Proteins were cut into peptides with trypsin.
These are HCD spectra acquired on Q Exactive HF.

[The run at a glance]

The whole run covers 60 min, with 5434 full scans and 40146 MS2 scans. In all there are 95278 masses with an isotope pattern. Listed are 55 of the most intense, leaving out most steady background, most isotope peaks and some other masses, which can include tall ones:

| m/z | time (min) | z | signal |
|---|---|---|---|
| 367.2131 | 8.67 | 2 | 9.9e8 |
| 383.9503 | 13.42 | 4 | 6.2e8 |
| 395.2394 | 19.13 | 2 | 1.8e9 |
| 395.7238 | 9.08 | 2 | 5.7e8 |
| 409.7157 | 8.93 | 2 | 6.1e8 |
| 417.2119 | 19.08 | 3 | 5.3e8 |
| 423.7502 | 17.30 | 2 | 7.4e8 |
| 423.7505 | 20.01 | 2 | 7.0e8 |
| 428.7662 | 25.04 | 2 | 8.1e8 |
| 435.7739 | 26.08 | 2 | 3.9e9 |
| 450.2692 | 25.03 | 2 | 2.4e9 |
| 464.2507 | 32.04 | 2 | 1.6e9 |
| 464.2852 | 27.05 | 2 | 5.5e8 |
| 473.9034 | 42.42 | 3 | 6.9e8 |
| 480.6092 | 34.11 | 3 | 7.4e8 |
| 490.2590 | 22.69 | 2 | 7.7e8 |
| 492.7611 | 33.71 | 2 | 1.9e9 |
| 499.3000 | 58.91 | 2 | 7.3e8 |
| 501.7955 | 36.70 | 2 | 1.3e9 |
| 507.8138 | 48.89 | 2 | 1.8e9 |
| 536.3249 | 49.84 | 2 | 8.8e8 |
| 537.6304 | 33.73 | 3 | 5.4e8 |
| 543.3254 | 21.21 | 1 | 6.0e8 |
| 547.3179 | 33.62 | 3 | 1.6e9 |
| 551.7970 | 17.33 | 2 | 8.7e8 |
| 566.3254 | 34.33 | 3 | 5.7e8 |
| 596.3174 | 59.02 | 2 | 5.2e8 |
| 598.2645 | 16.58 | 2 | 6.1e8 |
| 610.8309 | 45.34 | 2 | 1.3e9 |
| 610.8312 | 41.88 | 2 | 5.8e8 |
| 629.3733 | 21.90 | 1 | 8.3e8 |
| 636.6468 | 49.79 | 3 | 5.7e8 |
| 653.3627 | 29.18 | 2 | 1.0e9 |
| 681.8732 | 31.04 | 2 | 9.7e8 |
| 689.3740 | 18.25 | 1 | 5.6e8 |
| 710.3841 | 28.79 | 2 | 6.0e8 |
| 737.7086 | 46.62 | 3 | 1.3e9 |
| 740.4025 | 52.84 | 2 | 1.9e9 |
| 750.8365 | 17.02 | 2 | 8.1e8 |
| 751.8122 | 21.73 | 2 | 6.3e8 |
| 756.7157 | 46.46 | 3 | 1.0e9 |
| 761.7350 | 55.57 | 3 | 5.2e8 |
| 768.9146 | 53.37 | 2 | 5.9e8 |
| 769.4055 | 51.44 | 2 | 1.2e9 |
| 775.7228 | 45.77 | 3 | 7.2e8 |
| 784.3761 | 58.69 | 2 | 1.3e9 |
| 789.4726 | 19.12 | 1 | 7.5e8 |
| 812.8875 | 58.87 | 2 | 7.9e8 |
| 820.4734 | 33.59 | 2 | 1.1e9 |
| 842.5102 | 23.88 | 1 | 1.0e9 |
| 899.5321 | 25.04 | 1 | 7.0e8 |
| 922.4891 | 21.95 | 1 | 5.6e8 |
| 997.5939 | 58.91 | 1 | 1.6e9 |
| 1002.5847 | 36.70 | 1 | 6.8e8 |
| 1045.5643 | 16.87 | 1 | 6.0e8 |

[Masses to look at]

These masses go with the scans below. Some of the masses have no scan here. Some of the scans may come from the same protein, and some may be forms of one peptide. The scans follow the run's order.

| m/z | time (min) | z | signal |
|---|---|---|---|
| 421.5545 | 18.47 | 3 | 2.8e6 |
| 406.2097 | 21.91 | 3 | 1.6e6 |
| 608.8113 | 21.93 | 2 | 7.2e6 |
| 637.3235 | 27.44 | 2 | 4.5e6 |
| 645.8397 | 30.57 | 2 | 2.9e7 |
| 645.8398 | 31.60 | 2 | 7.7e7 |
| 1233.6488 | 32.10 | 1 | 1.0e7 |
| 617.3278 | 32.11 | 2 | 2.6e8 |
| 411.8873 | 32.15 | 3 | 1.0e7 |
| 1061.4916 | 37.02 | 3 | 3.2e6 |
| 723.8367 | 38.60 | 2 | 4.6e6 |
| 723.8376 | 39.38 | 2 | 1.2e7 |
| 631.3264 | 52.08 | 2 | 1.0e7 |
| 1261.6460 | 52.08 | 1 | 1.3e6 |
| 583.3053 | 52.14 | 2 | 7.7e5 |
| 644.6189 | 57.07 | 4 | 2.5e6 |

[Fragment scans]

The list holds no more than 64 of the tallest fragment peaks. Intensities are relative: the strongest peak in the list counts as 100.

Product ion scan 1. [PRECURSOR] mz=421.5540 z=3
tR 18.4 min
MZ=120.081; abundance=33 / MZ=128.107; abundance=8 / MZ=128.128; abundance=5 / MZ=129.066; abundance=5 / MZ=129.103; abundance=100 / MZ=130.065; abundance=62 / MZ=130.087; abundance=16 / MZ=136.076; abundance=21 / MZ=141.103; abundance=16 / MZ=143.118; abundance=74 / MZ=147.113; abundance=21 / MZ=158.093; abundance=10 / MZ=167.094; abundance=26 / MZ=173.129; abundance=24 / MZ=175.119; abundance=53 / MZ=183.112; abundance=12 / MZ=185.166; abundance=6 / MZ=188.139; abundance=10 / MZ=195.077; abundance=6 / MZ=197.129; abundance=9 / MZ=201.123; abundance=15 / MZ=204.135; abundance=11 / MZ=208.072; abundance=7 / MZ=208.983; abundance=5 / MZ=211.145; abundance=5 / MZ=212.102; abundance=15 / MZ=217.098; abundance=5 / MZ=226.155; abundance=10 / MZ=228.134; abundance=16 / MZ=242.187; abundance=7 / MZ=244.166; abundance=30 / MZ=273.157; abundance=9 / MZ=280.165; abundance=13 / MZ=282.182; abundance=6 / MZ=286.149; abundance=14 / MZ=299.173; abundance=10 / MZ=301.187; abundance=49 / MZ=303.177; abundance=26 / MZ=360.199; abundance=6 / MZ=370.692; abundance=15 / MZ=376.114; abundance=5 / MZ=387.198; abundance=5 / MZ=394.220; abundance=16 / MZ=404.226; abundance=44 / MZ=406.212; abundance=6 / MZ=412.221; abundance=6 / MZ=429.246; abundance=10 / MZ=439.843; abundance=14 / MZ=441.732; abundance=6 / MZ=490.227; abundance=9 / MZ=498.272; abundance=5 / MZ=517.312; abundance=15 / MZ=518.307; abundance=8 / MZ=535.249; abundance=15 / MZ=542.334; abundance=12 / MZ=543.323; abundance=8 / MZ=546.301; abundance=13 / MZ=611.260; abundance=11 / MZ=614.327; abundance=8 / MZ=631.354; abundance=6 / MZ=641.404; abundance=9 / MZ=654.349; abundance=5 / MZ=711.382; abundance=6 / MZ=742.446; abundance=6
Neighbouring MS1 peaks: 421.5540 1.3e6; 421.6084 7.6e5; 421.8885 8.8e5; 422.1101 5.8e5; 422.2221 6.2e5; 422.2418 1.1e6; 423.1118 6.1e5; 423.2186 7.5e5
Leading candidate: (cam)-SKFDPNLTQR
Certainty: 55%
Alternatives: SK(cam)FDPNLTQR - 10%; SKFD(cam)PNLTQR - 5%
Explained peaks (top candidate):
MZ=120.081; abundance=33; id=Imm-F / MZ=128.107; abundance=8; id=unknown / MZ=128.128; abundance=5; id=unknown / MZ=129.066; abundance=5; id=unknown / MZ=129.103; abundance=100; id=unknown / MZ=130.065; abundance=62; id=unknown / MZ=130.087; abundance=16; id=unknown / MZ=136.076; abundance=21; id=unknown / MZ=141.103; abundance=16; id=unknown / MZ=143.118; abundance=74; id=unknown / MZ=147.113; abundance=21; id=unknown / MZ=158.093; abundance=10; id=y1-NH3 / MZ=167.094; abundance=26; id=unknown / MZ=173.129; abundance=24; id=unknown / MZ=175.119; abundance=53; id=y1 / MZ=183.112; abundance=12; id=unknown / MZ=185.166; abundance=6; id=unknown / MZ=188.139; abundance=10; id=unknown / MZ=195.077; abundance=6; id=unknown / MZ=197.129; abundance=9; id=unknown / MZ=201.123; abundance=15; id=unknown / MZ=204.135; abundance=11; id=unknown / MZ=208.072; abundance=7; id=unknown / MZ=208.983; abundance=5; id=unknown / MZ=211.145; abundance=5; id=unknown / MZ=212.102; abundance=15; id=unknown / MZ=217.098; abundance=5; id=unknown / MZ=226.155; abundance=10; id=unknown / MZ=228.134; abundance=16; id=unknown / MZ=242.187; abundance=7; id=unknown / MZ=244.166; abundance=30; id=unknown / MZ=273.157; abundance=9; id=b2 / MZ=280.165; abundance=13; id=unknown / MZ=282.182; abundance=6; id=unknown / MZ=286.149; abundance=14; id=y2-NH3 / MZ=299.173; abundance=10; id=unknown / MZ=301.187; abundance=49; id=unknown / MZ=303.177; abundance=26; id=y2 / MZ=360.199; abundance=6; id=unknown / MZ=370.692; abundance=15; id=unknown / MZ=376.114; abundance=5; id=unknown / MZ=387.198; abundance=5; id=y3-NH3 / MZ=394.220; abundance=16; id=unknown / MZ=404.226; abundance=44; id=y3 / MZ=406.212; abundance=6; id=unknown / MZ=412.221; abundance=6; id=unknown / MZ=429.246; abundance=10; id=unknown / MZ=439.843; abundance=14; id=unknown / MZ=441.732; abundance=6; id=unknown / MZ=490.227; abundance=9; id=unknown / MZ=498.272; abundance=5; id=unknown / MZ=517.312; abundance=15; id=y4 / MZ=518.307; abundance=8; id=unknown / MZ=535.249; abundance=15; id=b4 / MZ=542.334; abundance=12; id=unknown / MZ=543.323; abundance=8; id=unknown / MZ=546.301; abundance=13; id=unknown / MZ=611.260; abundance=11; id=unknown / MZ=614.327; abundance=8; id=y5-NH3 / MZ=631.354; abundance=6; id=y5 / MZ=641.404; abundance=9; id=unknown / MZ=654.349; abundance=5; id=unknown / MZ=711.382; abundance=6; id=y6-NH3 / MZ=742.446; abundance=6; id=unknown

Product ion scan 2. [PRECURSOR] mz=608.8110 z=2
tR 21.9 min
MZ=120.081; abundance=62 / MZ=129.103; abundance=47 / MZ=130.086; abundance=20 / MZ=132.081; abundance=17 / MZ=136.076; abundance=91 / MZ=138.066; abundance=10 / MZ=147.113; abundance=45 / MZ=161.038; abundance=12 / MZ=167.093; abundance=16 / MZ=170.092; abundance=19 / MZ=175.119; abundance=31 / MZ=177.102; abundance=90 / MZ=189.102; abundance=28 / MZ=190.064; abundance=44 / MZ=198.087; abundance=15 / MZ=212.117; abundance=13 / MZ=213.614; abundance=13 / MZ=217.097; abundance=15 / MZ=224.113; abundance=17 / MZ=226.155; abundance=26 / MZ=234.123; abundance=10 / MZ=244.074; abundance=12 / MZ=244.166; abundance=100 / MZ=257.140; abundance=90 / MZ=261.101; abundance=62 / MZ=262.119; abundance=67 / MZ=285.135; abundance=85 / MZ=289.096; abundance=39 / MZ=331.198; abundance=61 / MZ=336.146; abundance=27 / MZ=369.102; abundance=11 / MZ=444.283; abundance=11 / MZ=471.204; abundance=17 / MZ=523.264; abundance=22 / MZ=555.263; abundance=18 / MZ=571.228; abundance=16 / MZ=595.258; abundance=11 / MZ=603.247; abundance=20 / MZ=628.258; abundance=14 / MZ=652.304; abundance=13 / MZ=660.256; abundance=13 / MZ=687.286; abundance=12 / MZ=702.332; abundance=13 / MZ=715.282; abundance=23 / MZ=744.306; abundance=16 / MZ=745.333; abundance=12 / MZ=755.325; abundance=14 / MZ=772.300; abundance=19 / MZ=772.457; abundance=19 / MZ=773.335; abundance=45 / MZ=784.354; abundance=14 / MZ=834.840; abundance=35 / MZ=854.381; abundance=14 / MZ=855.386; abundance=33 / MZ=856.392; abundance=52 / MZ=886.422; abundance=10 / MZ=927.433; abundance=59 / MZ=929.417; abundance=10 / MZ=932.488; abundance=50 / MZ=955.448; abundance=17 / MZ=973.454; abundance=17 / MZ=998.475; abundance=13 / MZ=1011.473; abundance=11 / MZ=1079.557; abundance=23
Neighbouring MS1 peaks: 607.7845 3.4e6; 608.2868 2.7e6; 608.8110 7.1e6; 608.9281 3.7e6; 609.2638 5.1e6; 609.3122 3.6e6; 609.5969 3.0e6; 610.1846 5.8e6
Leading candidate: HFC(cam)GGTLISPK
Certainty: 99%
Explained peaks:
MZ=120.081; abundance=62; id=Imm-F / MZ=129.103; abundance=47; id=y1-H2O / MZ=130.086; abundance=20; id=y1-NH3 / MZ=132.081; abundance=17; id=unknown / MZ=136.076; abundance=91; id=unknown / MZ=138.066; abundance=10; id=unknown / MZ=147.113; abundance=45; id=y1 / MZ=161.038; abundance=12; id=unknown / MZ=167.093; abundance=16; id=unknown / MZ=170.092; abundance=19; id=unknown / MZ=175.119; abundance=31; id=unknown / MZ=177.102; abundance=90; id=unknown / MZ=189.102; abundance=28; id=unknown / MZ=190.064; abundance=44; id=unknown / MZ=198.087; abundance=15; id=unknown / MZ=212.117; abundance=13; id=unknown / MZ=213.614; abundance=13; id=unknown / MZ=217.097; abundance=15; id=unknown / MZ=224.113; abundance=17; id=unknown / MZ=226.155; abundance=26; id=y2-H2O / MZ=234.123; abundance=10; id=unknown / MZ=244.074; abundance=12; id=unknown / MZ=244.166; abundance=100; id=y2 / MZ=257.140; abundance=90; id=a2 / MZ=261.101; abundance=62; id=unknown / MZ=262.119; abundance=67; id=unknown / MZ=285.135; abundance=85; id=b2 / MZ=289.096; abundance=39; id=unknown / MZ=331.198; abundance=61; id=y3 / MZ=336.146; abundance=27; id=unknown / MZ=369.102; abundance=11; id=unknown / MZ=444.283; abundance=11; id=y4 / MZ=471.204; abundance=17; id=unknown / MZ=523.264; abundance=22; id=unknown / MZ=555.263; abundance=18; id=unknown / MZ=571.228; abundance=16; id=unknown / MZ=595.258; abundance=11; id=unknown / MZ=603.247; abundance=20; id=unknown / MZ=628.258; abundance=14; id=unknown / MZ=652.304; abundance=13; id=unknown / MZ=660.256; abundance=13; id=b6 / MZ=687.286; abundance=12; id=unknown / MZ=702.332; abundance=13; id=unknown / MZ=715.282; abundance=23; id=unknown / MZ=744.306; abundance=16; id=unknown / MZ=745.333; abundance=12; id=unknown / MZ=755.325; abundance=14; id=b7-H2O / MZ=772.300; abundance=19; id=unknown / MZ=772.457; abundance=19; id=y8 / MZ=773.335; abundance=45; id=b7 / MZ=784.354; abundance=14; id=unknown / MZ=834.840; abundance=35; id=unknown / MZ=854.381; abundance=14; id=unknown / MZ=855.386; abundance=33; id=unknown / MZ=856.392; abundance=52; id=unknown / MZ=886.422; abundance=10; id=b8 / MZ=927.433; abundance=59; id=unknown / MZ=929.417; abundance=10; id=unknown / MZ=932.488; abundance=50; id=y9 / MZ=955.448; abundance=17; id=b9-H2O / MZ=973.454; abundance=17; id=b9 / MZ=998.475; abundance=13; id=unknown / MZ=1011.473; abundance=11; id=unknown / MZ=1079.557; abundance=23; id=y10

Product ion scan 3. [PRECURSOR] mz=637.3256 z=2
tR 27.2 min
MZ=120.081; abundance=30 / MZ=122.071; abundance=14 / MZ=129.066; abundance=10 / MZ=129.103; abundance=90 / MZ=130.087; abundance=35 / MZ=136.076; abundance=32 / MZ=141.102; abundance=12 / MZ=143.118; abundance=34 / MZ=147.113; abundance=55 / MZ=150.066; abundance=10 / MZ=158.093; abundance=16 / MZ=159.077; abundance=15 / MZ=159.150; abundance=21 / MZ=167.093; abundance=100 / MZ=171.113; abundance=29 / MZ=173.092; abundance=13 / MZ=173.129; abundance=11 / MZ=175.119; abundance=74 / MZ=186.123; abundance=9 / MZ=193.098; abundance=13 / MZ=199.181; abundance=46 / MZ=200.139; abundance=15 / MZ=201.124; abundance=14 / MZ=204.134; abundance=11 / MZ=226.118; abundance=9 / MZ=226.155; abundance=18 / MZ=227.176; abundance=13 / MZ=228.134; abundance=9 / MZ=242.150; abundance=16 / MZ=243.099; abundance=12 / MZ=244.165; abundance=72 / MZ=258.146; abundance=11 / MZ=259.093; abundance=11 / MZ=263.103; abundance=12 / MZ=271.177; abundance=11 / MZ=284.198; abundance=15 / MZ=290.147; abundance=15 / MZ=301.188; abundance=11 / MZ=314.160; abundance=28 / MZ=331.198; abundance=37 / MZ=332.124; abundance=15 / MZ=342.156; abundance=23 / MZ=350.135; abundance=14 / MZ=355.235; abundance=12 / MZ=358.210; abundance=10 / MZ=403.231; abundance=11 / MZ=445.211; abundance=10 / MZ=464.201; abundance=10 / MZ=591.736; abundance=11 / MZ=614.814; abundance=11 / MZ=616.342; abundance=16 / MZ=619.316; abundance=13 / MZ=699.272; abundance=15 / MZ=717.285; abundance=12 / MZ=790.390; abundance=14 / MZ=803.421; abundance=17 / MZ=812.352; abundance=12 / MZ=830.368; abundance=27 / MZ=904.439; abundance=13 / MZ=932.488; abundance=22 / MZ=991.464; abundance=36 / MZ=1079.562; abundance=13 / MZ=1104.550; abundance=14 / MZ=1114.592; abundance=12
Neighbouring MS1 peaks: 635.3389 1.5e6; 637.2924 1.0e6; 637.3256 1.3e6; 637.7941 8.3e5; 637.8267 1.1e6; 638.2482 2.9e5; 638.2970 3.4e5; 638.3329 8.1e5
Compared with scan 2, this peptide measures about 57.03 Da heavier. The peaks in common include scan 2's y1, y2, y3, y9 and y10. Moved by the same mass: scan 2's b2 to 342.156, b6 to 717.285, b7 to 830.368.
Leading candidate: (cam)-HFC(cam)GGTLISPK
Certainty: 50%
Alternatives: H(cam)FC(cam)GGTLISPK - 40%
Explained peaks (top candidate):
MZ=120.081; abundance=30; id=Imm-F / MZ=122.071; abundance=14; id=unknown / MZ=129.066; abundance=10; id=unknown / MZ=129.103; abundance=90; id=y1-H2O / MZ=130.087; abundance=35; id=y1-NH3 / MZ=136.076; abundance=32; id=unknown / MZ=141.102; abundance=12; id=unknown / MZ=143.118; abundance=34; id=unknown / MZ=147.113; abundance=55; id=y1 / MZ=150.066; abundance=10; id=unknown / MZ=158.093; abundance=16; id=unknown / MZ=159.077; abundance=15; id=unknown / MZ=159.150; abundance=21; id=unknown / MZ=167.093; abundance=100; id=a1 / MZ=171.113; abundance=29; id=unknown / MZ=173.092; abundance=13; id=unknown / MZ=173.129; abundance=11; id=unknown / MZ=175.119; abundance=74; id=unknown / MZ=186.123; abundance=9; id=unknown / MZ=193.098; abundance=13; id=unknown / MZ=199.181; abundance=46; id=unknown / MZ=200.139; abundance=15; id=unknown / MZ=201.124; abundance=14; id=unknown / MZ=204.134; abundance=11; id=unknown / MZ=226.118; abundance=9; id=unknown / MZ=226.155; abundance=18; id=y2-H2O / MZ=227.176; abundance=13; id=unknown / MZ=228.134; abundance=9; id=unknown / MZ=242.150; abundance=16; id=unknown / MZ=243.099; abundance=12; id=unknown / MZ=244.165; abundance=72; id=y2 / MZ=258.146; abundance=11; id=unknown / MZ=259.093; abundance=11; id=unknown / MZ=263.103; abundance=12; id=unknown / MZ=271.177; abundance=11; id=unknown / MZ=284.198; abundance=15; id=unknown / MZ=290.147; abundance=15; id=unknown / MZ=301.188; abundance=11; id=unknown / MZ=314.160; abundance=28; id=a2 / MZ=331.198; abundance=37; id=y3 / MZ=332.124; abundance=15; id=unknown / MZ=342.156; abundance=23; id=b2 / MZ=350.135; abundance=14; id=b6-H2O²⁺ / MZ=355.235; abundance=12; id=unknown / MZ=358.210; abundance=10; id=unknown / MZ=403.231; abundance=11; id=unknown / MZ=445.211; abundance=10; id=unknown / MZ=464.201; abundance=10; id=unknown / MZ=591.736; abundance=11; id=unknown / MZ=614.814; abundance=11; id=unknown / MZ=616.342; abundance=16; id=unknown / MZ=619.316; abundance=13; id=unknown / MZ=699.272; abundance=15; id=b6-H2O / MZ=717.285; abundance=12; id=b6 / MZ=790.390; abundance=14; id=unknown / MZ=803.421; abundance=17; id=unknown / MZ=812.352; abundance=12; id=b7-H2O / MZ=830.368; abundance=27; id=b7 / MZ=904.439; abundance=13; id=unknown / MZ=932.488; abundance=22; id=y9 / MZ=991.464; abundance=36; id=unknown / MZ=1079.562; abundance=13; id=y10 / MZ=1104.550; abundance=14; id=unknown / MZ=1114.592; abundance=12; id=unknown

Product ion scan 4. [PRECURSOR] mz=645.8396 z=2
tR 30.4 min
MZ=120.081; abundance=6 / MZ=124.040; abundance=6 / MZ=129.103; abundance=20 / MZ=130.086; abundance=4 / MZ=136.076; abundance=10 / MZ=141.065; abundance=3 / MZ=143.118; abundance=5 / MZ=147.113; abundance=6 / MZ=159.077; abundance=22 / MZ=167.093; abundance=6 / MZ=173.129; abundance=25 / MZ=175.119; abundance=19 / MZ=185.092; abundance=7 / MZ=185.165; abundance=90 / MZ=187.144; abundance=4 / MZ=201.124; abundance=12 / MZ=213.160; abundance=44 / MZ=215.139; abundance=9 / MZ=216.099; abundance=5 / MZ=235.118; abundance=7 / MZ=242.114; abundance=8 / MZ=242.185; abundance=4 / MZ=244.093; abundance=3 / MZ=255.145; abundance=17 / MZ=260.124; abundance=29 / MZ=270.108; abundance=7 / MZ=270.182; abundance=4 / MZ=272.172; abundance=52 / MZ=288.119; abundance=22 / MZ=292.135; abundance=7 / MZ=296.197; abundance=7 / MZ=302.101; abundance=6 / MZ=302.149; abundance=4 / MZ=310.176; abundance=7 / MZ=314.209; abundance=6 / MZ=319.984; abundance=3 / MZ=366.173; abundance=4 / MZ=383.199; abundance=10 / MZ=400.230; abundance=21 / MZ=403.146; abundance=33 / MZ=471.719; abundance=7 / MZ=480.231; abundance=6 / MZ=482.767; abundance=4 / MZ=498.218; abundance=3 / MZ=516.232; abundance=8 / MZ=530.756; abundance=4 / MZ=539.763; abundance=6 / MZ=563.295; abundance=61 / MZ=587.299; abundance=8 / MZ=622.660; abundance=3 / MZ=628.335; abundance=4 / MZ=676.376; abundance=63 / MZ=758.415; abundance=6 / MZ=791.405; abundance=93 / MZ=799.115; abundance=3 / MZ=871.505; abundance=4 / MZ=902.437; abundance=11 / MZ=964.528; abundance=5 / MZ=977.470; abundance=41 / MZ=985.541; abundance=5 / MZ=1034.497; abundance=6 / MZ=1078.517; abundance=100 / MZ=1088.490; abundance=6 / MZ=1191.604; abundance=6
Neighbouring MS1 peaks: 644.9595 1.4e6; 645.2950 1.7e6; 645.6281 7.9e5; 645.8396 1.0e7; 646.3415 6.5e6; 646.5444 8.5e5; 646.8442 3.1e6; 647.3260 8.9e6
Leading candidate: VLTE(cam)DIYQPR
Certainty: 75%
Explained peaks:
MZ=120.081; abundance=6; id=unknown / MZ=124.040; abundance=6; id=unknown / MZ=129.103; abundance=20; id=unknown / MZ=130.086; abundance=4; id=unknown / MZ=136.076; abundance=10; id=Imm-Y / MZ=141.065; abundance=3; id=unknown / MZ=143.118; abundance=5; id=unknown / MZ=147.113; abundance=6; id=unknown / MZ=159.077; abundance=22; id=unknown / MZ=167.093; abundance=6; id=unknown / MZ=173.129; abundance=25; id=unknown / MZ=175.119; abundance=19; id=y1 / MZ=185.092; abundance=7; id=unknown / MZ=185.165; abundance=90; id=a2 / MZ=187.144; abundance=4; id=int LT-CO / MZ=201.124; abundance=12; id=unknown / MZ=213.160; abundance=44; id=b2 / MZ=215.139; abundance=9; id=int LT / MZ=216.099; abundance=5; id=unknown / MZ=235.118; abundance=7; id=unknown / MZ=242.114; abundance=8; id=unknown / MZ=242.185; abundance=4; id=unknown / MZ=244.093; abundance=3; id=unknown / MZ=255.145; abundance=17; id=y2-NH3 / MZ=260.124; abundance=29; id=int TE(cam)-CO / MZ=270.108; abundance=7; id=int TE(cam)-H2O / MZ=270.182; abundance=4; id=unknown / MZ=272.172; abundance=52; id=y2 / MZ=288.119; abundance=22; id=int TE(cam) / MZ=292.135; abundance=7; id=unknown / MZ=296.197; abundance=7; id=b3-H2O / MZ=302.101; abundance=6; id=int E(cam)D / MZ=302.149; abundance=4; id=unknown / MZ=310.176; abundance=7; id=unknown / MZ=314.209; abundance=6; id=b3 / MZ=319.984; abundance=3; id=unknown / MZ=366.173; abundance=4; id=unknown / MZ=383.199; abundance=10; id=unknown / MZ=400.230; abundance=21; id=y3 / MZ=403.146; abundance=33; id=int TE(cam)D / MZ=471.719; abundance=7; id=unknown / MZ=480.231; abundance=6; id=y7-H2O²⁺ / MZ=482.767; abundance=4; id=unknown / MZ=498.218; abundance=3; id=unknown / MZ=516.232; abundance=8; id=int LTE(cam)D / MZ=530.756; abundance=4; id=y8-H2O²⁺ / MZ=539.763; abundance=6; id=y8²⁺ / MZ=563.295; abundance=61; id=y4 / MZ=587.299; abundance=8; id=y9-H2O²⁺ / MZ=622.660; abundance=3; id=unknown / MZ=628.335; abundance=4; id=unknown / MZ=676.376; abundance=63; id=y5 / MZ=758.415; abundance=6; id=unknown / MZ=791.405; abundance=93; id=y6 / MZ=799.115; abundance=3; id=unknown / MZ=871.505; abundance=4; id=unknown / MZ=902.437; abundance=11; id=unknown / MZ=964.528; abundance=5; id=unknown / MZ=977.470; abundance=41; id=y7 / MZ=985.541; abundance=5; id=unknown / MZ=1034.497; abundance=6; id=unknown / MZ=1078.517; abundance=100; id=y8 / MZ=1088.490; abundance=6; id=unknown / MZ=1191.604; abundance=6; id=y9

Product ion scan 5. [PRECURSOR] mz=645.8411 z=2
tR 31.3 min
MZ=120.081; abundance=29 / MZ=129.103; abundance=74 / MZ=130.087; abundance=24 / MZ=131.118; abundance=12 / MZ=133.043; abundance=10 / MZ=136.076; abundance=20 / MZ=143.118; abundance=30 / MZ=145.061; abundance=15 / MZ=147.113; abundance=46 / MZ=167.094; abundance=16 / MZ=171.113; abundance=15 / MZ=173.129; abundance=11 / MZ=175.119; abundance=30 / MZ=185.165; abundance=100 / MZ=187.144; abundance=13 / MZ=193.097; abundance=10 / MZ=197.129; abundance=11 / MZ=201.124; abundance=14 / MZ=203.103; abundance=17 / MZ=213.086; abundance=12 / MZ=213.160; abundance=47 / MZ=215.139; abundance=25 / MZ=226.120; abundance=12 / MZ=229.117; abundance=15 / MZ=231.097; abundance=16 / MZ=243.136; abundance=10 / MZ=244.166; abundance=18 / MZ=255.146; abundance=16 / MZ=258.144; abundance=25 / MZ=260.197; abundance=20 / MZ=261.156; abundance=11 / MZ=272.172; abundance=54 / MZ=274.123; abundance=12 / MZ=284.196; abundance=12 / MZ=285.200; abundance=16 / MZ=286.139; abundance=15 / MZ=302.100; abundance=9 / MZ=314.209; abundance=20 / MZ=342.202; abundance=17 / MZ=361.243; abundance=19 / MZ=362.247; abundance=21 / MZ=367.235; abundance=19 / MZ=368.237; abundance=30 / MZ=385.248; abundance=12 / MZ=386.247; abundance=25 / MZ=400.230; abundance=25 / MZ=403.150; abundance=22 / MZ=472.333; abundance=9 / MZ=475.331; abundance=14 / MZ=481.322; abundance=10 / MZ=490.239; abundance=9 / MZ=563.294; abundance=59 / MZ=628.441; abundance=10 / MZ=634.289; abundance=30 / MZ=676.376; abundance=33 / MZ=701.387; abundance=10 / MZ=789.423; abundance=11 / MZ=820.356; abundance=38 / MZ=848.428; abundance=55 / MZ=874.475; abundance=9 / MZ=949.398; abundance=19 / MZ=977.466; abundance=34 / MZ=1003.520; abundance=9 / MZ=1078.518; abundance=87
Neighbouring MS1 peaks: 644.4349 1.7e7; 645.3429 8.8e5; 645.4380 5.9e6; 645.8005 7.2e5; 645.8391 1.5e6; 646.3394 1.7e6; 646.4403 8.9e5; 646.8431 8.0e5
Leading candidate: VLTED(cam)IYQPR
Certainty: 75%
Explained peaks:
MZ=120.081; abundance=29; id=unknown / MZ=129.103; abundance=74; id=unknown / MZ=130.087; abundance=24; id=unknown / MZ=131.118; abundance=12; id=unknown / MZ=133.043; abundance=10; id=unknown / MZ=136.076; abundance=20; id=Imm-Y / MZ=143.118; abundance=30; id=unknown / MZ=145.061; abundance=15; id=unknown / MZ=147.113; abundance=46; id=unknown / MZ=167.094; abundance=16; id=unknown / MZ=171.113; abundance=15; id=unknown / MZ=173.129; abundance=11; id=unknown / MZ=175.119; abundance=30; id=y1 / MZ=185.165; abundance=100; id=a2 / MZ=187.144; abundance=13; id=unknown / MZ=193.097; abundance=10; id=unknown / MZ=197.129; abundance=11; id=unknown / MZ=201.124; abundance=14; id=unknown / MZ=203.103; abundance=17; id=unknown / MZ=213.086; abundance=12; id=unknown / MZ=213.160; abundance=47; id=b2 / MZ=215.139; abundance=25; id=unknown / MZ=226.120; abundance=12; id=unknown / MZ=229.117; abundance=15; id=unknown / MZ=231.097; abundance=16; id=unknown / MZ=243.136; abundance=10; id=unknown / MZ=244.166; abundance=18; id=unknown / MZ=255.146; abundance=16; id=y2-NH3 / MZ=258.144; abundance=25; id=unknown / MZ=260.197; abundance=20; id=unknown / MZ=261.156; abundance=11; id=unknown / MZ=272.172; abundance=54; id=y2 / MZ=274.123; abundance=12; id=unknown / MZ=284.196; abundance=12; id=unknown / MZ=285.200; abundance=16; id=unknown / MZ=286.139; abundance=15; id=unknown / MZ=302.100; abundance=9; id=unknown / MZ=314.209; abundance=20; id=b3 / MZ=342.202; abundance=17; id=unknown / MZ=361.243; abundance=19; id=unknown / MZ=362.247; abundance=21; id=unknown / MZ=367.235; abundance=19; id=unknown / MZ=368.237; abundance=30; id=unknown / MZ=385.248; abundance=12; id=unknown / MZ=386.247; abundance=25; id=unknown / MZ=400.230; abundance=25; id=y3 / MZ=403.150; abundance=22; id=unknown / MZ=472.333; abundance=9; id=unknown / MZ=475.331; abundance=14; id=unknown / MZ=481.322; abundance=10; id=unknown / MZ=490.239; abundance=9; id=unknown / MZ=563.294; abundance=59; id=y4 / MZ=628.441; abundance=10; id=unknown / MZ=634.289; abundance=30; id=unknown / MZ=676.376; abundance=33; id=y5 / MZ=701.387; abundance=10; id=unknown / MZ=789.423; abundance=11; id=unknown / MZ=820.356; abundance=38; id=unknown / MZ=848.428; abundance=55; id=y6 / MZ=874.475; abundance=9; id=unknown / MZ=949.398; abundance=19; id=unknown / MZ=977.466; abundance=34; id=y7 / MZ=1003.520; abundance=9; id=unknown / MZ=1078.518; abundance=87; id=y8

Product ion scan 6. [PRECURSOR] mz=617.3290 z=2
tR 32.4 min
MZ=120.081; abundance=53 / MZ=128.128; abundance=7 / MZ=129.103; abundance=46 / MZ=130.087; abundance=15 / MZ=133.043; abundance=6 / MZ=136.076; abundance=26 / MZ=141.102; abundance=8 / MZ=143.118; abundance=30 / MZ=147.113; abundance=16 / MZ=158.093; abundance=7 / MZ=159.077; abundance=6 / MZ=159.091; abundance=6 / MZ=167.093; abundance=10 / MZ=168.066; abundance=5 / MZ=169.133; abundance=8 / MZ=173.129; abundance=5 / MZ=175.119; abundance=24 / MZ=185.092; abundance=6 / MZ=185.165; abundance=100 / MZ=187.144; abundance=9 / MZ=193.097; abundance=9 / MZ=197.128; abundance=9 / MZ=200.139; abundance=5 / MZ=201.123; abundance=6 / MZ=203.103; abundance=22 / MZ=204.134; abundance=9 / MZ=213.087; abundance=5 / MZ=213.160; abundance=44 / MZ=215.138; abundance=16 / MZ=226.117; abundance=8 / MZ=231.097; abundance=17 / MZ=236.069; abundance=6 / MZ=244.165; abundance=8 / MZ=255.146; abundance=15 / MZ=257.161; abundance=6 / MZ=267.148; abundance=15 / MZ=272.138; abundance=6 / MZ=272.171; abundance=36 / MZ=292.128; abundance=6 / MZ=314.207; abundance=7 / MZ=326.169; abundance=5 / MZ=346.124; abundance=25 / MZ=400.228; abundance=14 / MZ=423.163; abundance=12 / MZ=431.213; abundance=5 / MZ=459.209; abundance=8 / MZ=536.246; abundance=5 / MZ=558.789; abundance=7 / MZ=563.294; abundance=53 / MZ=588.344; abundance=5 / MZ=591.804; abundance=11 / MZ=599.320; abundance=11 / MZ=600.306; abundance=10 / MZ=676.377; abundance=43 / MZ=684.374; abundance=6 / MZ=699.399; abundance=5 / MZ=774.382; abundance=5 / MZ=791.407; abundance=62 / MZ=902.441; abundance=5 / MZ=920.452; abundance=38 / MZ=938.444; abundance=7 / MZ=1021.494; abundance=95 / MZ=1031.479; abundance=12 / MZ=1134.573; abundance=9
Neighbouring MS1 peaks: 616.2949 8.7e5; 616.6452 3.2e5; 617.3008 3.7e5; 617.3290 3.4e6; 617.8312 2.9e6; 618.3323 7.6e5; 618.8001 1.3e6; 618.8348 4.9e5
Leading candidate: VLTEDIYQPR
Certainty: 99%
Explained peaks:
MZ=120.081; abundance=53; id=unknown / MZ=128.128; abundance=7; id=unknown / MZ=129.103; abundance=46; id=unknown / MZ=130.087; abundance=15; id=unknown / MZ=133.043; abundance=6; id=unknown / MZ=136.076; abundance=26; id=Imm-Y / MZ=141.102; abundance=8; id=unknown / MZ=143.118; abundance=30; id=unknown / MZ=147.113; abundance=16; id=unknown / MZ=158.093; abundance=7; id=y1-NH3 / MZ=159.077; abundance=6; id=unknown / MZ=159.091; abundance=6; id=unknown / MZ=167.093; abundance=10; id=unknown / MZ=168.066; abundance=5; id=unknown / MZ=169.133; abundance=8; id=unknown / MZ=173.129; abundance=5; id=unknown / MZ=175.119; abundance=24; id=y1 / MZ=185.092; abundance=6; id=unknown / MZ=185.165; abundance=100; id=a2 / MZ=187.144; abundance=9; id=int LT-CO / MZ=193.097; abundance=9; id=unknown / MZ=197.128; abundance=9; id=int LT-H2O / MZ=200.139; abundance=5; id=unknown / MZ=201.123; abundance=6; id=unknown / MZ=203.103; abundance=22; id=int TE-CO / MZ=204.134; abundance=9; id=unknown / MZ=213.087; abundance=5; id=int TE-H2O / MZ=213.160; abundance=44; id=b2 / MZ=215.138; abundance=16; id=int LT / MZ=226.117; abundance=8; id=int QP / MZ=231.097; abundance=17; id=int TE / MZ=236.069; abundance=6; id=unknown / MZ=244.165; abundance=8; id=unknown / MZ=255.146; abundance=15; id=y2-NH3 / MZ=257.161; abundance=6; id=unknown / MZ=267.148; abundance=15; id=unknown / MZ=272.138; abundance=6; id=unknown / MZ=272.171; abundance=36; id=y2 / MZ=292.128; abundance=6; id=int YQ / MZ=314.207; abundance=7; id=b3 / MZ=326.169; abundance=5; id=unknown / MZ=346.124; abundance=25; id=int TED / MZ=400.228; abundance=14; id=y3 / MZ=423.163; abundance=12; id=unknown / MZ=431.213; abundance=5; id=unknown / MZ=459.209; abundance=8; id=int LTED / MZ=536.246; abundance=5; id=unknown / MZ=558.789; abundance=7; id=y9-H2O²⁺ / MZ=563.294; abundance=53; id=y4 / MZ=588.344; abundance=5; id=unknown / MZ=591.804; abundance=11; id=unknown / MZ=599.320; abundance=11; id=unknown / MZ=600.306; abundance=10; id=unknown / MZ=676.377; abundance=43; id=y5 / MZ=684.374; abundance=6; id=unknown / MZ=699.399; abundance=5; id=unknown / MZ=774.382; abundance=5; id=y6-NH3 / MZ=791.407; abundance=62; id=y6 / MZ=902.441; abundance=5; id=y7-H2O / MZ=920.452; abundance=38; id=y7 / MZ=938.444; abundance=7; id=unknown / MZ=1021.494; abundance=95; id=y8 / MZ=1031.479; abundance=12; id=unknown / MZ=1134.573; abundance=9; id=y9

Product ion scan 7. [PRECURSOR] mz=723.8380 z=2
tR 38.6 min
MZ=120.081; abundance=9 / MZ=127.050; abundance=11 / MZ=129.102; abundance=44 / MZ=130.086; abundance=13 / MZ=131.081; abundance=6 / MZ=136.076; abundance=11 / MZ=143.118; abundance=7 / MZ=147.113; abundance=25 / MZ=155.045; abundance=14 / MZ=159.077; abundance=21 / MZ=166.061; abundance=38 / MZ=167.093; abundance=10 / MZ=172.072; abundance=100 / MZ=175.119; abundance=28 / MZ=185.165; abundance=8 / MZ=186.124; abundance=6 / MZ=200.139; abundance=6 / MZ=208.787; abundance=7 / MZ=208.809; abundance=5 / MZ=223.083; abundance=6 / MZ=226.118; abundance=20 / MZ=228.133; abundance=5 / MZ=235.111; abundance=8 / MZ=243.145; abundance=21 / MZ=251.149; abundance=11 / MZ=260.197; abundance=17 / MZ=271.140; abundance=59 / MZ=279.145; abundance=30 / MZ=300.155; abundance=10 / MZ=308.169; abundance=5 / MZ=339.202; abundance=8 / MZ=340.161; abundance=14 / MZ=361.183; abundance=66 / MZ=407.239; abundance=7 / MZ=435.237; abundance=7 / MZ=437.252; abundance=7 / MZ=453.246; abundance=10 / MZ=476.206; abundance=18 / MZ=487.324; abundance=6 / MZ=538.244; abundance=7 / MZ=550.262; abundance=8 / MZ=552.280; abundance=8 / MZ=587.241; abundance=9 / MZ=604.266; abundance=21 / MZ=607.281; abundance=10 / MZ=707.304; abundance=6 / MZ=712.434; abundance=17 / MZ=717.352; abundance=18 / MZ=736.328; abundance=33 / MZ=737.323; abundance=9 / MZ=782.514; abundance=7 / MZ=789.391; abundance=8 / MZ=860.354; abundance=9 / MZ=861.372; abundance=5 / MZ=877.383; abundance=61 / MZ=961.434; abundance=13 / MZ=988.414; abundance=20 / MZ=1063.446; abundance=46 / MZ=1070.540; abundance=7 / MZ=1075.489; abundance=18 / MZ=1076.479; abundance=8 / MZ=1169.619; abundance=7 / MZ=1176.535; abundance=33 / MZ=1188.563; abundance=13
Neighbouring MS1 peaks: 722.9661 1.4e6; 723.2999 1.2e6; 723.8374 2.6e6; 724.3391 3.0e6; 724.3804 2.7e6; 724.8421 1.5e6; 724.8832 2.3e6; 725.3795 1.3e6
Leading candidate: GNVLE(cam)C(cam)LQDGER
Certainty: 90%
Explained peaks:
MZ=120.081; abundance=9; id=unknown / MZ=127.050; abundance=11; id=unknown / MZ=129.102; abundance=44; id=unknown / MZ=130.086; abundance=13; id=unknown / MZ=131.081; abundance=6; id=unknown / MZ=136.076; abundance=11; id=unknown / MZ=143.118; abundance=7; id=unknown / MZ=147.113; abundance=25; id=unknown / MZ=155.045; abundance=14; id=b2-NH3 / MZ=159.077; abundance=21; id=unknown / MZ=166.061; abundance=38; id=unknown / MZ=167.093; abundance=10; id=unknown / MZ=172.072; abundance=100; id=b2 / MZ=175.119; abundance=28; id=y1 / MZ=185.165; abundance=8; id=unknown / MZ=186.124; abundance=6; id=unknown / MZ=200.139; abundance=6; id=unknown / MZ=208.787; abundance=7; id=unknown / MZ=208.809; abundance=5; id=unknown / MZ=223.083; abundance=6; id=unknown / MZ=226.118; abundance=20; id=unknown / MZ=228.133; abundance=5; id=unknown / MZ=235.111; abundance=8; id=unknown / MZ=243.145; abundance=21; id=a3 / MZ=251.149; abundance=11; id=unknown / MZ=260.197; abundance=17; id=unknown / MZ=271.140; abundance=59; id=b3 / MZ=279.145; abundance=30; id=unknown / MZ=300.155; abundance=10; id=int LE(cam) / MZ=308.169; abundance=5; id=unknown / MZ=339.202; abundance=8; id=unknown / MZ=340.161; abundance=14; id=unknown / MZ=361.183; abundance=66; id=y3 / MZ=407.239; abundance=7; id=unknown / MZ=435.237; abundance=7; id=unknown / MZ=437.252; abundance=7; id=unknown / MZ=453.246; abundance=10; id=unknown / MZ=476.206; abundance=18; id=y4 / MZ=487.324; abundance=6; id=unknown / MZ=538.244; abundance=7; id=unknown / MZ=550.262; abundance=8; id=unknown / MZ=552.280; abundance=8; id=b5-H2O / MZ=587.241; abundance=9; id=y5-NH3 / MZ=604.266; abundance=21; id=y5 / MZ=607.281; abundance=10; id=unknown / MZ=707.304; abundance=6; id=unknown / MZ=712.434; abundance=17; id=unknown / MZ=717.352; abundance=18; id=y6 / MZ=736.328; abundance=33; id=unknown / MZ=737.323; abundance=9; id=unknown / MZ=782.514; abundance=7; id=unknown / MZ=789.391; abundance=8; id=unknown / MZ=860.354; abundance=9; id=y7-NH3 / MZ=861.372; abundance=5; id=unknown / MZ=877.383; abundance=61; id=y7 / MZ=961.434; abundance=13; id=unknown / MZ=988.414; abundance=20; id=unknown / MZ=1063.446; abundance=46; id=y8 / MZ=1070.540; abundance=7; id=unknown / MZ=1075.489; abundance=18; id=unknown / MZ=1076.479; abundance=8; id=unknown / MZ=1169.619; abundance=7; id=unknown / MZ=1176.535; abundance=33; id=y9 / MZ=1188.563; abundance=13; id=unknown

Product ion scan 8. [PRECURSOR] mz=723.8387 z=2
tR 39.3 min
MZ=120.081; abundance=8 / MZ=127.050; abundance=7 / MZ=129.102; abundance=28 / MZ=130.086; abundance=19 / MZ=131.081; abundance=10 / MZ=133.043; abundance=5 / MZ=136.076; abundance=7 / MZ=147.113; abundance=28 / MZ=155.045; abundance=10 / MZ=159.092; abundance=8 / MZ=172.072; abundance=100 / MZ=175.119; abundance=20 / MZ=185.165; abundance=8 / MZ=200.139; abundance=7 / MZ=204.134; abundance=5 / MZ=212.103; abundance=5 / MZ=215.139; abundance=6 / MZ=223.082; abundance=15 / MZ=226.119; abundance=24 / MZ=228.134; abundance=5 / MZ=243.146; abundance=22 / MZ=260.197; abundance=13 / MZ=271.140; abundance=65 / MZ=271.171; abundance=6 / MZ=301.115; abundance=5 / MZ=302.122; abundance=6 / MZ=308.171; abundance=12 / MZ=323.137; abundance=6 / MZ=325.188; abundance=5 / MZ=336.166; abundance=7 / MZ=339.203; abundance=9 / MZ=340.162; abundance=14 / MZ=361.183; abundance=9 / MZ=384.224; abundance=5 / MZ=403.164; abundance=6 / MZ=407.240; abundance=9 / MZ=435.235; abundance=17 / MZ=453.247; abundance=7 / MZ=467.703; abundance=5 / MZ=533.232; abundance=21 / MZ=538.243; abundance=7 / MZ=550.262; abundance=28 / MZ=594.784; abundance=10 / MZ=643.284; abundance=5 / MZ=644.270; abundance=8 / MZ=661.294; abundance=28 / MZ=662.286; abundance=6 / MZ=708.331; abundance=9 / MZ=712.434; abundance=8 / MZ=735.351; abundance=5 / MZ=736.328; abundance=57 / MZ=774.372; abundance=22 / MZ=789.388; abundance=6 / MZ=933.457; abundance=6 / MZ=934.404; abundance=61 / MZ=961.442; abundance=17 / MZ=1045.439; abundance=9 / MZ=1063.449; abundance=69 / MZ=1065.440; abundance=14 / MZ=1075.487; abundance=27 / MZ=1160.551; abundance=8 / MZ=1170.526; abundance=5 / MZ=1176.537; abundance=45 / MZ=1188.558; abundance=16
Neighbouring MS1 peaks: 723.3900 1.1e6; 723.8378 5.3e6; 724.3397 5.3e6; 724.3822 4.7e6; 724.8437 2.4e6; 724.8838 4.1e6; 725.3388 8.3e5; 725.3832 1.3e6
The same precursor as scan 7. A modification may sit on another residue here, which would move the fragments between the two sites. The peaks in common include scan 7's b2, b3, y1, y3, y8 and y9.
Leading candidate: GNVLEC(cam)LQD(cam)GER
Certainty: 60%
Alternatives: GNVLEC(cam)LQDGE(cam)R - 10%
Explained peaks (top candidate):
MZ=120.081; abundance=8; id=unknown / MZ=127.050; abundance=7; id=unknown / MZ=129.102; abundance=28; id=unknown / MZ=130.086; abundance=19; id=unknown / MZ=131.081; abundance=10; id=unknown / MZ=133.043; abundance=5; id=Imm-C(cam) / MZ=136.076; abundance=7; id=unknown / MZ=147.113; abundance=28; id=unknown / MZ=155.045; abundance=10; id=b2-NH3 / MZ=159.092; abundance=8; id=unknown / MZ=172.072; abundance=100; id=b2 / MZ=175.119; abundance=20; id=y1 / MZ=185.165; abundance=8; id=unknown / MZ=200.139; abundance=7; id=unknown / MZ=204.134; abundance=5; id=unknown / MZ=212.103; abundance=5; id=unknown / MZ=215.139; abundance=6; id=unknown / MZ=223.082; abundance=15; id=unknown / MZ=226.119; abundance=24; id=unknown / MZ=228.134; abundance=5; id=unknown / MZ=243.146; abundance=22; id=a3 / MZ=260.197; abundance=13; id=unknown / MZ=271.140; abundance=65; id=b3 / MZ=271.171; abundance=6; id=unknown / MZ=301.115; abundance=5; id=int QD(cam) / MZ=302.122; abundance=6; id=unknown / MZ=308.171; abundance=12; id=unknown / MZ=323.137; abundance=6; id=unknown / MZ=325.188; abundance=5; id=unknown / MZ=336.166; abundance=7; id=unknown / MZ=339.203; abundance=9; id=unknown / MZ=340.162; abundance=14; id=unknown / MZ=361.183; abundance=9; id=y3 / MZ=384.224; abundance=5; id=b4 / MZ=403.164; abundance=6; id=int LEC(cam) / MZ=407.240; abundance=9; id=unknown / MZ=435.235; abundance=17; id=unknown / MZ=453.247; abundance=7; id=unknown / MZ=467.703; abundance=5; id=y7²⁺ / MZ=533.232; abundance=21; id=y4 / MZ=538.243; abundance=7; id=unknown / MZ=550.262; abundance=28; id=unknown / MZ=594.784; abundance=10; id=unknown / MZ=643.284; abundance=5; id=y5-H2O / MZ=644.270; abundance=8; id=y5-NH3 / MZ=661.294; abundance=28; id=y5 / MZ=662.286; abundance=6; id=unknown / MZ=708.331; abundance=9; id=unknown / MZ=712.434; abundance=8; id=unknown / MZ=735.351; abundance=5; id=unknown / MZ=736.328; abundance=57; id=unknown / MZ=774.372; abundance=22; id=y6 / MZ=789.388; abundance=6; id=unknown / MZ=933.457; abundance=6; id=unknown / MZ=934.404; abundance=61; id=y7 / MZ=961.442; abundance=17; id=unknown / MZ=1045.439; abundance=9; id=y8-H2O / MZ=1063.449; abundance=69; id=y8 / MZ=1065.440; abundance=14; id=unknown / MZ=1075.487; abundance=27; id=unknown / MZ=1160.551; abundance=8; id=unknown / MZ=1170.526; abundance=5; id=unknown / MZ=1176.537; abundance=45; id=y9 / MZ=1188.558; abundance=16; id=unknown

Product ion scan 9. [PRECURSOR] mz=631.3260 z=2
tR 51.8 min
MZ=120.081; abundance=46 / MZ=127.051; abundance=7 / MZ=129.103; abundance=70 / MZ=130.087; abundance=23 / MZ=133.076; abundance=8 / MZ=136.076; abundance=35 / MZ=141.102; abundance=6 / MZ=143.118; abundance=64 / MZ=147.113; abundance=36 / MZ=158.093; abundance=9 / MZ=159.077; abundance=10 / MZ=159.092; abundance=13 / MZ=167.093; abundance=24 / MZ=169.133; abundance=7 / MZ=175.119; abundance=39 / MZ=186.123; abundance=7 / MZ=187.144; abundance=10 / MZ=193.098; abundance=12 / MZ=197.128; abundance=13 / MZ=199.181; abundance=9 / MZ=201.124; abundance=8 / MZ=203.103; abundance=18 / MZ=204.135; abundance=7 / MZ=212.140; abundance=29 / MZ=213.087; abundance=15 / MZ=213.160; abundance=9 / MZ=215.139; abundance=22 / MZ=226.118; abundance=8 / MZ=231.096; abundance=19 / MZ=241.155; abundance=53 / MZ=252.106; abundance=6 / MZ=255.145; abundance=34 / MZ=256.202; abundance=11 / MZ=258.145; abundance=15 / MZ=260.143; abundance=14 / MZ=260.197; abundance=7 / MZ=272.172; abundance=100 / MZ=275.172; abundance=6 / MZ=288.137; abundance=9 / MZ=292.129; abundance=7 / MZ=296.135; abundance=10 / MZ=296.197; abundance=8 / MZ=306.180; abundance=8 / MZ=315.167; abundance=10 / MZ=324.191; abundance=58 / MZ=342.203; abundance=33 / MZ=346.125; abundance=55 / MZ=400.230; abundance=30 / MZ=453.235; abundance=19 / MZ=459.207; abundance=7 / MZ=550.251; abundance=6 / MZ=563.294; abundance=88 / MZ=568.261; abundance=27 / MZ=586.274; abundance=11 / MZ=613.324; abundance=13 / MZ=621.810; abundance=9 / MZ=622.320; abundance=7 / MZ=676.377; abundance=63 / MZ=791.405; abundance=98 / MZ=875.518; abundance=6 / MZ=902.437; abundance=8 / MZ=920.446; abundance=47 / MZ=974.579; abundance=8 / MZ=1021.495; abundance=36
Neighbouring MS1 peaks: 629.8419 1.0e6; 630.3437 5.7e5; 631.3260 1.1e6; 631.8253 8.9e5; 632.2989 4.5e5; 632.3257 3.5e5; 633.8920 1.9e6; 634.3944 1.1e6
Relative to scan 6, the neutral mass is about 27.99 Da heavier. Recurring here: that scan's y1, y2, y3, y4, y5, y6, y7 and y8. Shifted by that mass: scan 6's b2 to 241.155, b3 to 342.203.
Leading candidate: (fo)-VLTEDIYQPR
Certainty: 85%
Explained peaks:
MZ=120.081; abundance=46; id=unknown / MZ=127.051; abundance=7; id=unknown / MZ=129.103; abundance=70; id=unknown / MZ=130.087; abundance=23; id=unknown / MZ=133.076; abundance=8; id=unknown / MZ=136.076; abundance=35; id=Imm-Y / MZ=141.102; abundance=6; id=unknown / MZ=143.118; abundance=64; id=unknown / MZ=147.113; abundance=36; id=unknown / MZ=158.093; abundance=9; id=y1-NH3 / MZ=159.077; abundance=10; id=unknown / MZ=159.092; abundance=13; id=unknown / MZ=167.093; abundance=24; id=unknown / MZ=169.133; abundance=7; id=unknown / MZ=175.119; abundance=39; id=y1 / MZ=186.123; abundance=7; id=unknown / MZ=187.144; abundance=10; id=int LT-CO / MZ=193.098; abundance=12; id=unknown / MZ=197.128; abundance=13; id=int LT-H2O / MZ=199.181; abundance=9; id=unknown / MZ=201.124; abundance=8; id=unknown / MZ=203.103; abundance=18; id=int TE-CO / MZ=204.135; abundance=7; id=unknown / MZ=212.140; abundance=29; id=unknown / MZ=213.087; abundance=15; id=int TE-H2O / MZ=213.160; abundance=9; id=a2 / MZ=215.139; abundance=22; id=int LT / MZ=226.118; abundance=8; id=int QP / MZ=231.096; abundance=19; id=int TE / MZ=241.155; abundance=53; id=b2 / MZ=252.106; abundance=6; id=unknown / MZ=255.145; abundance=34; id=y2-NH3 / MZ=256.202; abundance=11; id=unknown / MZ=258.145; abundance=15; id=unknown / MZ=260.143; abundance=14; id=unknown / MZ=260.197; abundance=7; id=unknown / MZ=272.172; abundance=100; id=y2 / MZ=275.172; abundance=6; id=unknown / MZ=288.137; abundance=9; id=unknown / MZ=292.129; abundance=7; id=int YQ / MZ=296.135; abundance=10; id=unknown / MZ=296.197; abundance=8; id=unknown / MZ=306.180; abundance=8; id=unknown / MZ=315.167; abundance=10; id=unknown / MZ=324.191; abundance=58; id=b3-H2O / MZ=342.203; abundance=33; id=b3 / MZ=346.125; abundance=55; id=int TED / MZ=400.230; abundance=30; id=y3 / MZ=453.235; abundance=19; id=b4-H2O / MZ=459.207; abundance=7; id=int LTED / MZ=550.251; abundance=6; id=unknown / MZ=563.294; abundance=88; id=y4 / MZ=568.261; abundance=27; id=b5-H2O / MZ=586.274; abundance=11; id=b5 / MZ=613.324; abundance=13; id=unknown / MZ=621.810; abundance=9; id=unknown / MZ=622.320; abundance=7; id=p-H2O²⁺ / MZ=676.377; abundance=63; id=y5 / MZ=791.405; abundance=98; id=y6 / MZ=875.518; abundance=6; id=unknown / MZ=902.437; abundance=8; id=y7-H2O / MZ=920.446; abundance=47; id=y7 / MZ=974.579; abundance=8; id=unknown / MZ=1021.495; abundance=36; id=y8

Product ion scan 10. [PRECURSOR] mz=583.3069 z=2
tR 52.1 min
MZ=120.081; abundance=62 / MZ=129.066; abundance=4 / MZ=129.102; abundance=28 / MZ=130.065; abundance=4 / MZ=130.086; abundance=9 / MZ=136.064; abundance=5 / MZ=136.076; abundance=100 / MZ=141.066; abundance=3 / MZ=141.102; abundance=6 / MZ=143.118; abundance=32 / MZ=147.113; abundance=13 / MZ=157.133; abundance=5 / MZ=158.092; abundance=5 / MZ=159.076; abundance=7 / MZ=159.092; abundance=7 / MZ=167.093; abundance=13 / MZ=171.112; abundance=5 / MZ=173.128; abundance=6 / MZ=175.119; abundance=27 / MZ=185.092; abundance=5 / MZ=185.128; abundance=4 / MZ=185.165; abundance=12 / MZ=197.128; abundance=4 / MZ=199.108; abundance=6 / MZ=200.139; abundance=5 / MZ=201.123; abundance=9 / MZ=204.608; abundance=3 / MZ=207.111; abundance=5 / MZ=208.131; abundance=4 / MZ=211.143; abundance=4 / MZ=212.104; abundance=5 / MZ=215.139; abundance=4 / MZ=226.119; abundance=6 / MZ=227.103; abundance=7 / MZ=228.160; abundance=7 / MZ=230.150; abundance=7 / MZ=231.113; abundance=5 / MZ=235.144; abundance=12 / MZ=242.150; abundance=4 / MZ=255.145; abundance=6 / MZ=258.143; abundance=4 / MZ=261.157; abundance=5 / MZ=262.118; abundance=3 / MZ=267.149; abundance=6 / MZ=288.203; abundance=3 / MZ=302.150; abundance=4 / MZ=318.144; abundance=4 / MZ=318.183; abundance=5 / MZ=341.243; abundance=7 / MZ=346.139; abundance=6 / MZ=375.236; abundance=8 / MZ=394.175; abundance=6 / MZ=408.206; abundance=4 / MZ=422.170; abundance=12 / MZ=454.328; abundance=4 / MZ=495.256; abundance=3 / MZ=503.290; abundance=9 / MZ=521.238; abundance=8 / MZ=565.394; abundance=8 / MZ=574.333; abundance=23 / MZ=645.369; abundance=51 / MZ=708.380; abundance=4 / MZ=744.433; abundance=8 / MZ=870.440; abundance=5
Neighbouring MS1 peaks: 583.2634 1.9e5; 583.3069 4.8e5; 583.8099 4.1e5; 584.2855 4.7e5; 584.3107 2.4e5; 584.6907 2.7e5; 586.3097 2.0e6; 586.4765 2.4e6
Leading candidate: (pyro)-QFYVAAQSIR
Certainty: 99%
Explained peaks:
MZ=120.081; abundance=62; id=Imm-F / MZ=129.066; abundance=4; id=unknown / MZ=129.102; abundance=28; id=unknown / MZ=130.065; abundance=4; id=unknown / MZ=130.086; abundance=9; id=unknown / MZ=136.064; abundance=5; id=unknown / MZ=136.076; abundance=100; id=Imm-Y / MZ=141.066; abundance=3; id=unknown / MZ=141.102; abundance=6; id=unknown / MZ=143.118; abundance=32; id=int VA-CO / MZ=147.113; abundance=13; id=unknown / MZ=157.133; abundance=5; id=unknown / MZ=158.092; abundance=5; id=y1-NH3 / MZ=159.076; abundance=7; id=unknown / MZ=159.092; abundance=7; id=unknown / MZ=167.093; abundance=13; id=unknown / MZ=171.112; abundance=5; id=int VA / MZ=173.128; abundance=6; id=int SI-CO / MZ=175.119; abundance=27; id=y1 / MZ=185.092; abundance=5; id=unknown / MZ=185.128; abundance=4; id=unknown / MZ=185.165; abundance=12; id=unknown / MZ=197.128; abundance=4; id=unknown / MZ=199.108; abundance=6; id=unknown / MZ=200.139; abundance=5; id=unknown / MZ=201.123; abundance=9; id=int SI / MZ=204.608; abundance=3; id=unknown / MZ=207.111; abundance=5; id=unknown / MZ=208.131; abundance=4; id=unknown / MZ=211.143; abundance=4; id=unknown / MZ=212.104; abundance=5; id=unknown / MZ=215.139; abundance=4; id=unknown / MZ=226.119; abundance=6; id=unknown / MZ=227.103; abundance=7; id=unknown / MZ=228.160; abundance=7; id=unknown / MZ=230.150; abundance=7; id=unknown / MZ=231.113; abundance=5; id=a2 / MZ=235.144; abundance=12; id=unknown / MZ=242.150; abundance=4; id=int VAA / MZ=255.145; abundance=6; id=unknown / MZ=258.143; abundance=4; id=unknown / MZ=261.157; abundance=5; id=unknown / MZ=262.118; abundance=3; id=unknown / MZ=267.149; abundance=6; id=unknown / MZ=288.203; abundance=3; id=y2 / MZ=302.150; abundance=4; id=unknown / MZ=318.144; abundance=4; id=unknown / MZ=318.183; abundance=5; id=unknown / MZ=341.243; abundance=7; id=unknown / MZ=346.139; abundance=6; id=unknown / MZ=375.236; abundance=8; id=y3 / MZ=394.175; abundance=6; id=a3 / MZ=408.206; abundance=4; id=unknown / MZ=422.170; abundance=12; id=b3 / MZ=454.328; abundance=4; id=unknown / MZ=495.256; abundance=3; id=unknown / MZ=503.290; abundance=9; id=y4 / MZ=521.238; abundance=8; id=b4 / MZ=565.394; abundance=8; id=unknown / MZ=574.333; abundance=23; id=y5 / MZ=645.369; abundance=51; id=y6 / MZ=708.380; abundance=4; id=unknown / MZ=744.433; abundance=8; id=y7 / MZ=870.440; abundance=5; id=unknown

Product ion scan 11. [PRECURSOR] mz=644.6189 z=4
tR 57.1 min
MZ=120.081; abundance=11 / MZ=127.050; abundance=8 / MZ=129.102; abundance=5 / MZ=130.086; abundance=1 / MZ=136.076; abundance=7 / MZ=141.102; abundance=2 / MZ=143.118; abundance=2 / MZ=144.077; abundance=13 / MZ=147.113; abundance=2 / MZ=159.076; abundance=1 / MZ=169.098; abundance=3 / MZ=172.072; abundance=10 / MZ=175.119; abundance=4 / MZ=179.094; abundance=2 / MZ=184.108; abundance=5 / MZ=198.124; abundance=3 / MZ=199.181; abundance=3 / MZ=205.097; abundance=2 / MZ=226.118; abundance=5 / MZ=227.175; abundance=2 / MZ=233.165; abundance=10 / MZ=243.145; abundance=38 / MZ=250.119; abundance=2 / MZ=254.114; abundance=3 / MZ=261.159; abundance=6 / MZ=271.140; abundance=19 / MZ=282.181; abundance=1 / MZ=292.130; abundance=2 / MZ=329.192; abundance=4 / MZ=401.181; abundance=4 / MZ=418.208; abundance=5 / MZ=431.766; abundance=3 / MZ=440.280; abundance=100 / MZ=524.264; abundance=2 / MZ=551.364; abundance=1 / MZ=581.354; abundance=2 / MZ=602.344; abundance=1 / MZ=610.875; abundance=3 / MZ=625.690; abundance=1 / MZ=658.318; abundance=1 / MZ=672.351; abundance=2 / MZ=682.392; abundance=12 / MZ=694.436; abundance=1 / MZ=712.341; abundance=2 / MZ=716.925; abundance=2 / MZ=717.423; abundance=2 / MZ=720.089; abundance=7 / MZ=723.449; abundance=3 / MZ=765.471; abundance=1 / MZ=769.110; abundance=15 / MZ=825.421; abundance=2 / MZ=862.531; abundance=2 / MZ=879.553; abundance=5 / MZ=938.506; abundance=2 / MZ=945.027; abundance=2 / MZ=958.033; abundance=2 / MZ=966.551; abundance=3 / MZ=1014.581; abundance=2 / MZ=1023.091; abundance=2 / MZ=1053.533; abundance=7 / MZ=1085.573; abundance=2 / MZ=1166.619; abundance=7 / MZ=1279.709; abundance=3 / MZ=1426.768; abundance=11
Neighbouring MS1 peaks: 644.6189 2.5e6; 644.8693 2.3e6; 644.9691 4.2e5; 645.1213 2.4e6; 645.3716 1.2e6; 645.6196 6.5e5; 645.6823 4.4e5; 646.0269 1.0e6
Leading candidate: (cam)-NVFIIGATNRPDIIDPAILRPGR
Certainty: 85%
Explained peaks:
MZ=120.081; abundance=11; id=Imm-F / MZ=127.050; abundance=8; id=unknown / MZ=129.102; abundance=5; id=unknown / MZ=130.086; abundance=1; id=unknown / MZ=136.076; abundance=7; id=unknown / MZ=141.102; abundance=2; id=int PA-CO / MZ=143.118; abundance=2; id=unknown / MZ=144.077; abundance=13; id=a1 / MZ=147.113; abundance=2; id=unknown / MZ=159.076; abundance=1; id=unknown / MZ=169.098; abundance=3; id=int PA / MZ=172.072; abundance=10; id=b1 / MZ=175.119; abundance=4; id=y1 / MZ=179.094; abundance=2; id=unknown / MZ=184.108; abundance=5; id=unknown / MZ=198.124; abundance=3; id=unknown / MZ=199.181; abundance=3; id=int II-CO / MZ=205.097; abundance=2; id=unknown / MZ=226.118; abundance=5; id=unknown / MZ=227.175; abundance=2; id=int II / MZ=233.165; abundance=10; id=int FI-CO / MZ=243.145; abundance=38; id=a2 / MZ=250.119; abundance=2; id=unknown / MZ=254.114; abundance=3; id=b2-NH3 / MZ=261.159; abundance=6; id=int FI / MZ=271.140; abundance=19; id=b2 / MZ=282.181; abundance=1; id=int PAI / MZ=292.130; abundance=2; id=unknown / MZ=329.192; abundance=4; id=y3 / MZ=401.181; abundance=4; id=b3-NH3 / MZ=418.208; abundance=5; id=b3 / MZ=431.766; abundance=3; id=y8-NH3²⁺ / MZ=440.280; abundance=100; id=y8²⁺ / MZ=524.264; abundance=2; id=unknown / MZ=551.364; abundance=1; id=int PAILR / MZ=581.354; abundance=2; id=y5-NH3 / MZ=602.344; abundance=1; id=unknown / MZ=610.875; abundance=3; id=y11²⁺ / MZ=625.690; abundance=1; id=y17³⁺ / MZ=658.318; abundance=1; id=unknown / MZ=672.351; abundance=2; id=unknown / MZ=682.392; abundance=12; id=y19³⁺ / MZ=694.436; abundance=1; id=y6-NH3 / MZ=712.341; abundance=2; id=unknown / MZ=716.925; abundance=2; id=unknown / MZ=717.423; abundance=2; id=unknown / MZ=720.089; abundance=7; id=y20³⁺ / MZ=723.449; abundance=3; id=unknown / MZ=765.471; abundance=1; id=y7-NH3 / MZ=769.110; abundance=15; id=y21³⁺ / MZ=825.421; abundance=2; id=unknown / MZ=862.531; abundance=2; id=y8-NH3 / MZ=879.553; abundance=5; id=y8 / MZ=938.506; abundance=2; id=unknown / MZ=945.027; abundance=2; id=unknown / MZ=958.033; abundance=2; id=y18-NH3²⁺ / MZ=966.551; abundance=3; id=y18²⁺ / MZ=1014.581; abundance=2; id=y19-NH3²⁺ / MZ=1023.091; abundance=2; id=y19²⁺ / MZ=1053.533; abundance=7; id=unknown / MZ=1085.573; abundance=2; id=unknown / MZ=1166.619; abundance=7; id=unknown / MZ=1279.709; abundance=3; id=unknown / MZ=1426.768; abundance=11; id=unknown

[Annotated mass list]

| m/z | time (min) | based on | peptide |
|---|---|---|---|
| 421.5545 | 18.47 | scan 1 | (cam)-SKFDPNLTQR (uncertain) |
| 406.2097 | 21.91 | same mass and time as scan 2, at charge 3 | HFC(cam)GGTLISPK |
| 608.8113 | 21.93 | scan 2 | HFC(cam)GGTLISPK |
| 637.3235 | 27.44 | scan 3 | (cam)-HFC(cam)GGTLISPK (site uncertain) |
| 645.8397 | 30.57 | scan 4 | VLTE(cam)DIYQPR (uncertain) |
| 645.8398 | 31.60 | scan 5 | VLTED(cam)IYQPR (uncertain) |
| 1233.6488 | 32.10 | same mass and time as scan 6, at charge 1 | VLTEDIYQPR |
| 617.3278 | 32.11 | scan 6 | VLTEDIYQPR |
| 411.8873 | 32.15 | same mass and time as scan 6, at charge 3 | VLTEDIYQPR |
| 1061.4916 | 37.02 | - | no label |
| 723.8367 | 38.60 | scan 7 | GNVLE(cam)C(cam)LQDGER |
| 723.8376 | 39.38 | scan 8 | GNVLEC(cam)LQD(cam)GER (uncertain) |
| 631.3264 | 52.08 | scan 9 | (fo)-VLTEDIYQPR |
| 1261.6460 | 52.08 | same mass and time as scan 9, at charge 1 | (fo)-VLTEDIYQPR |
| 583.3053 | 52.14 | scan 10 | (pyro)-QFYVAAQSIR |
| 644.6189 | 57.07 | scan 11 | (cam)-NVFIIGATNRPDIIDPAILRPGR |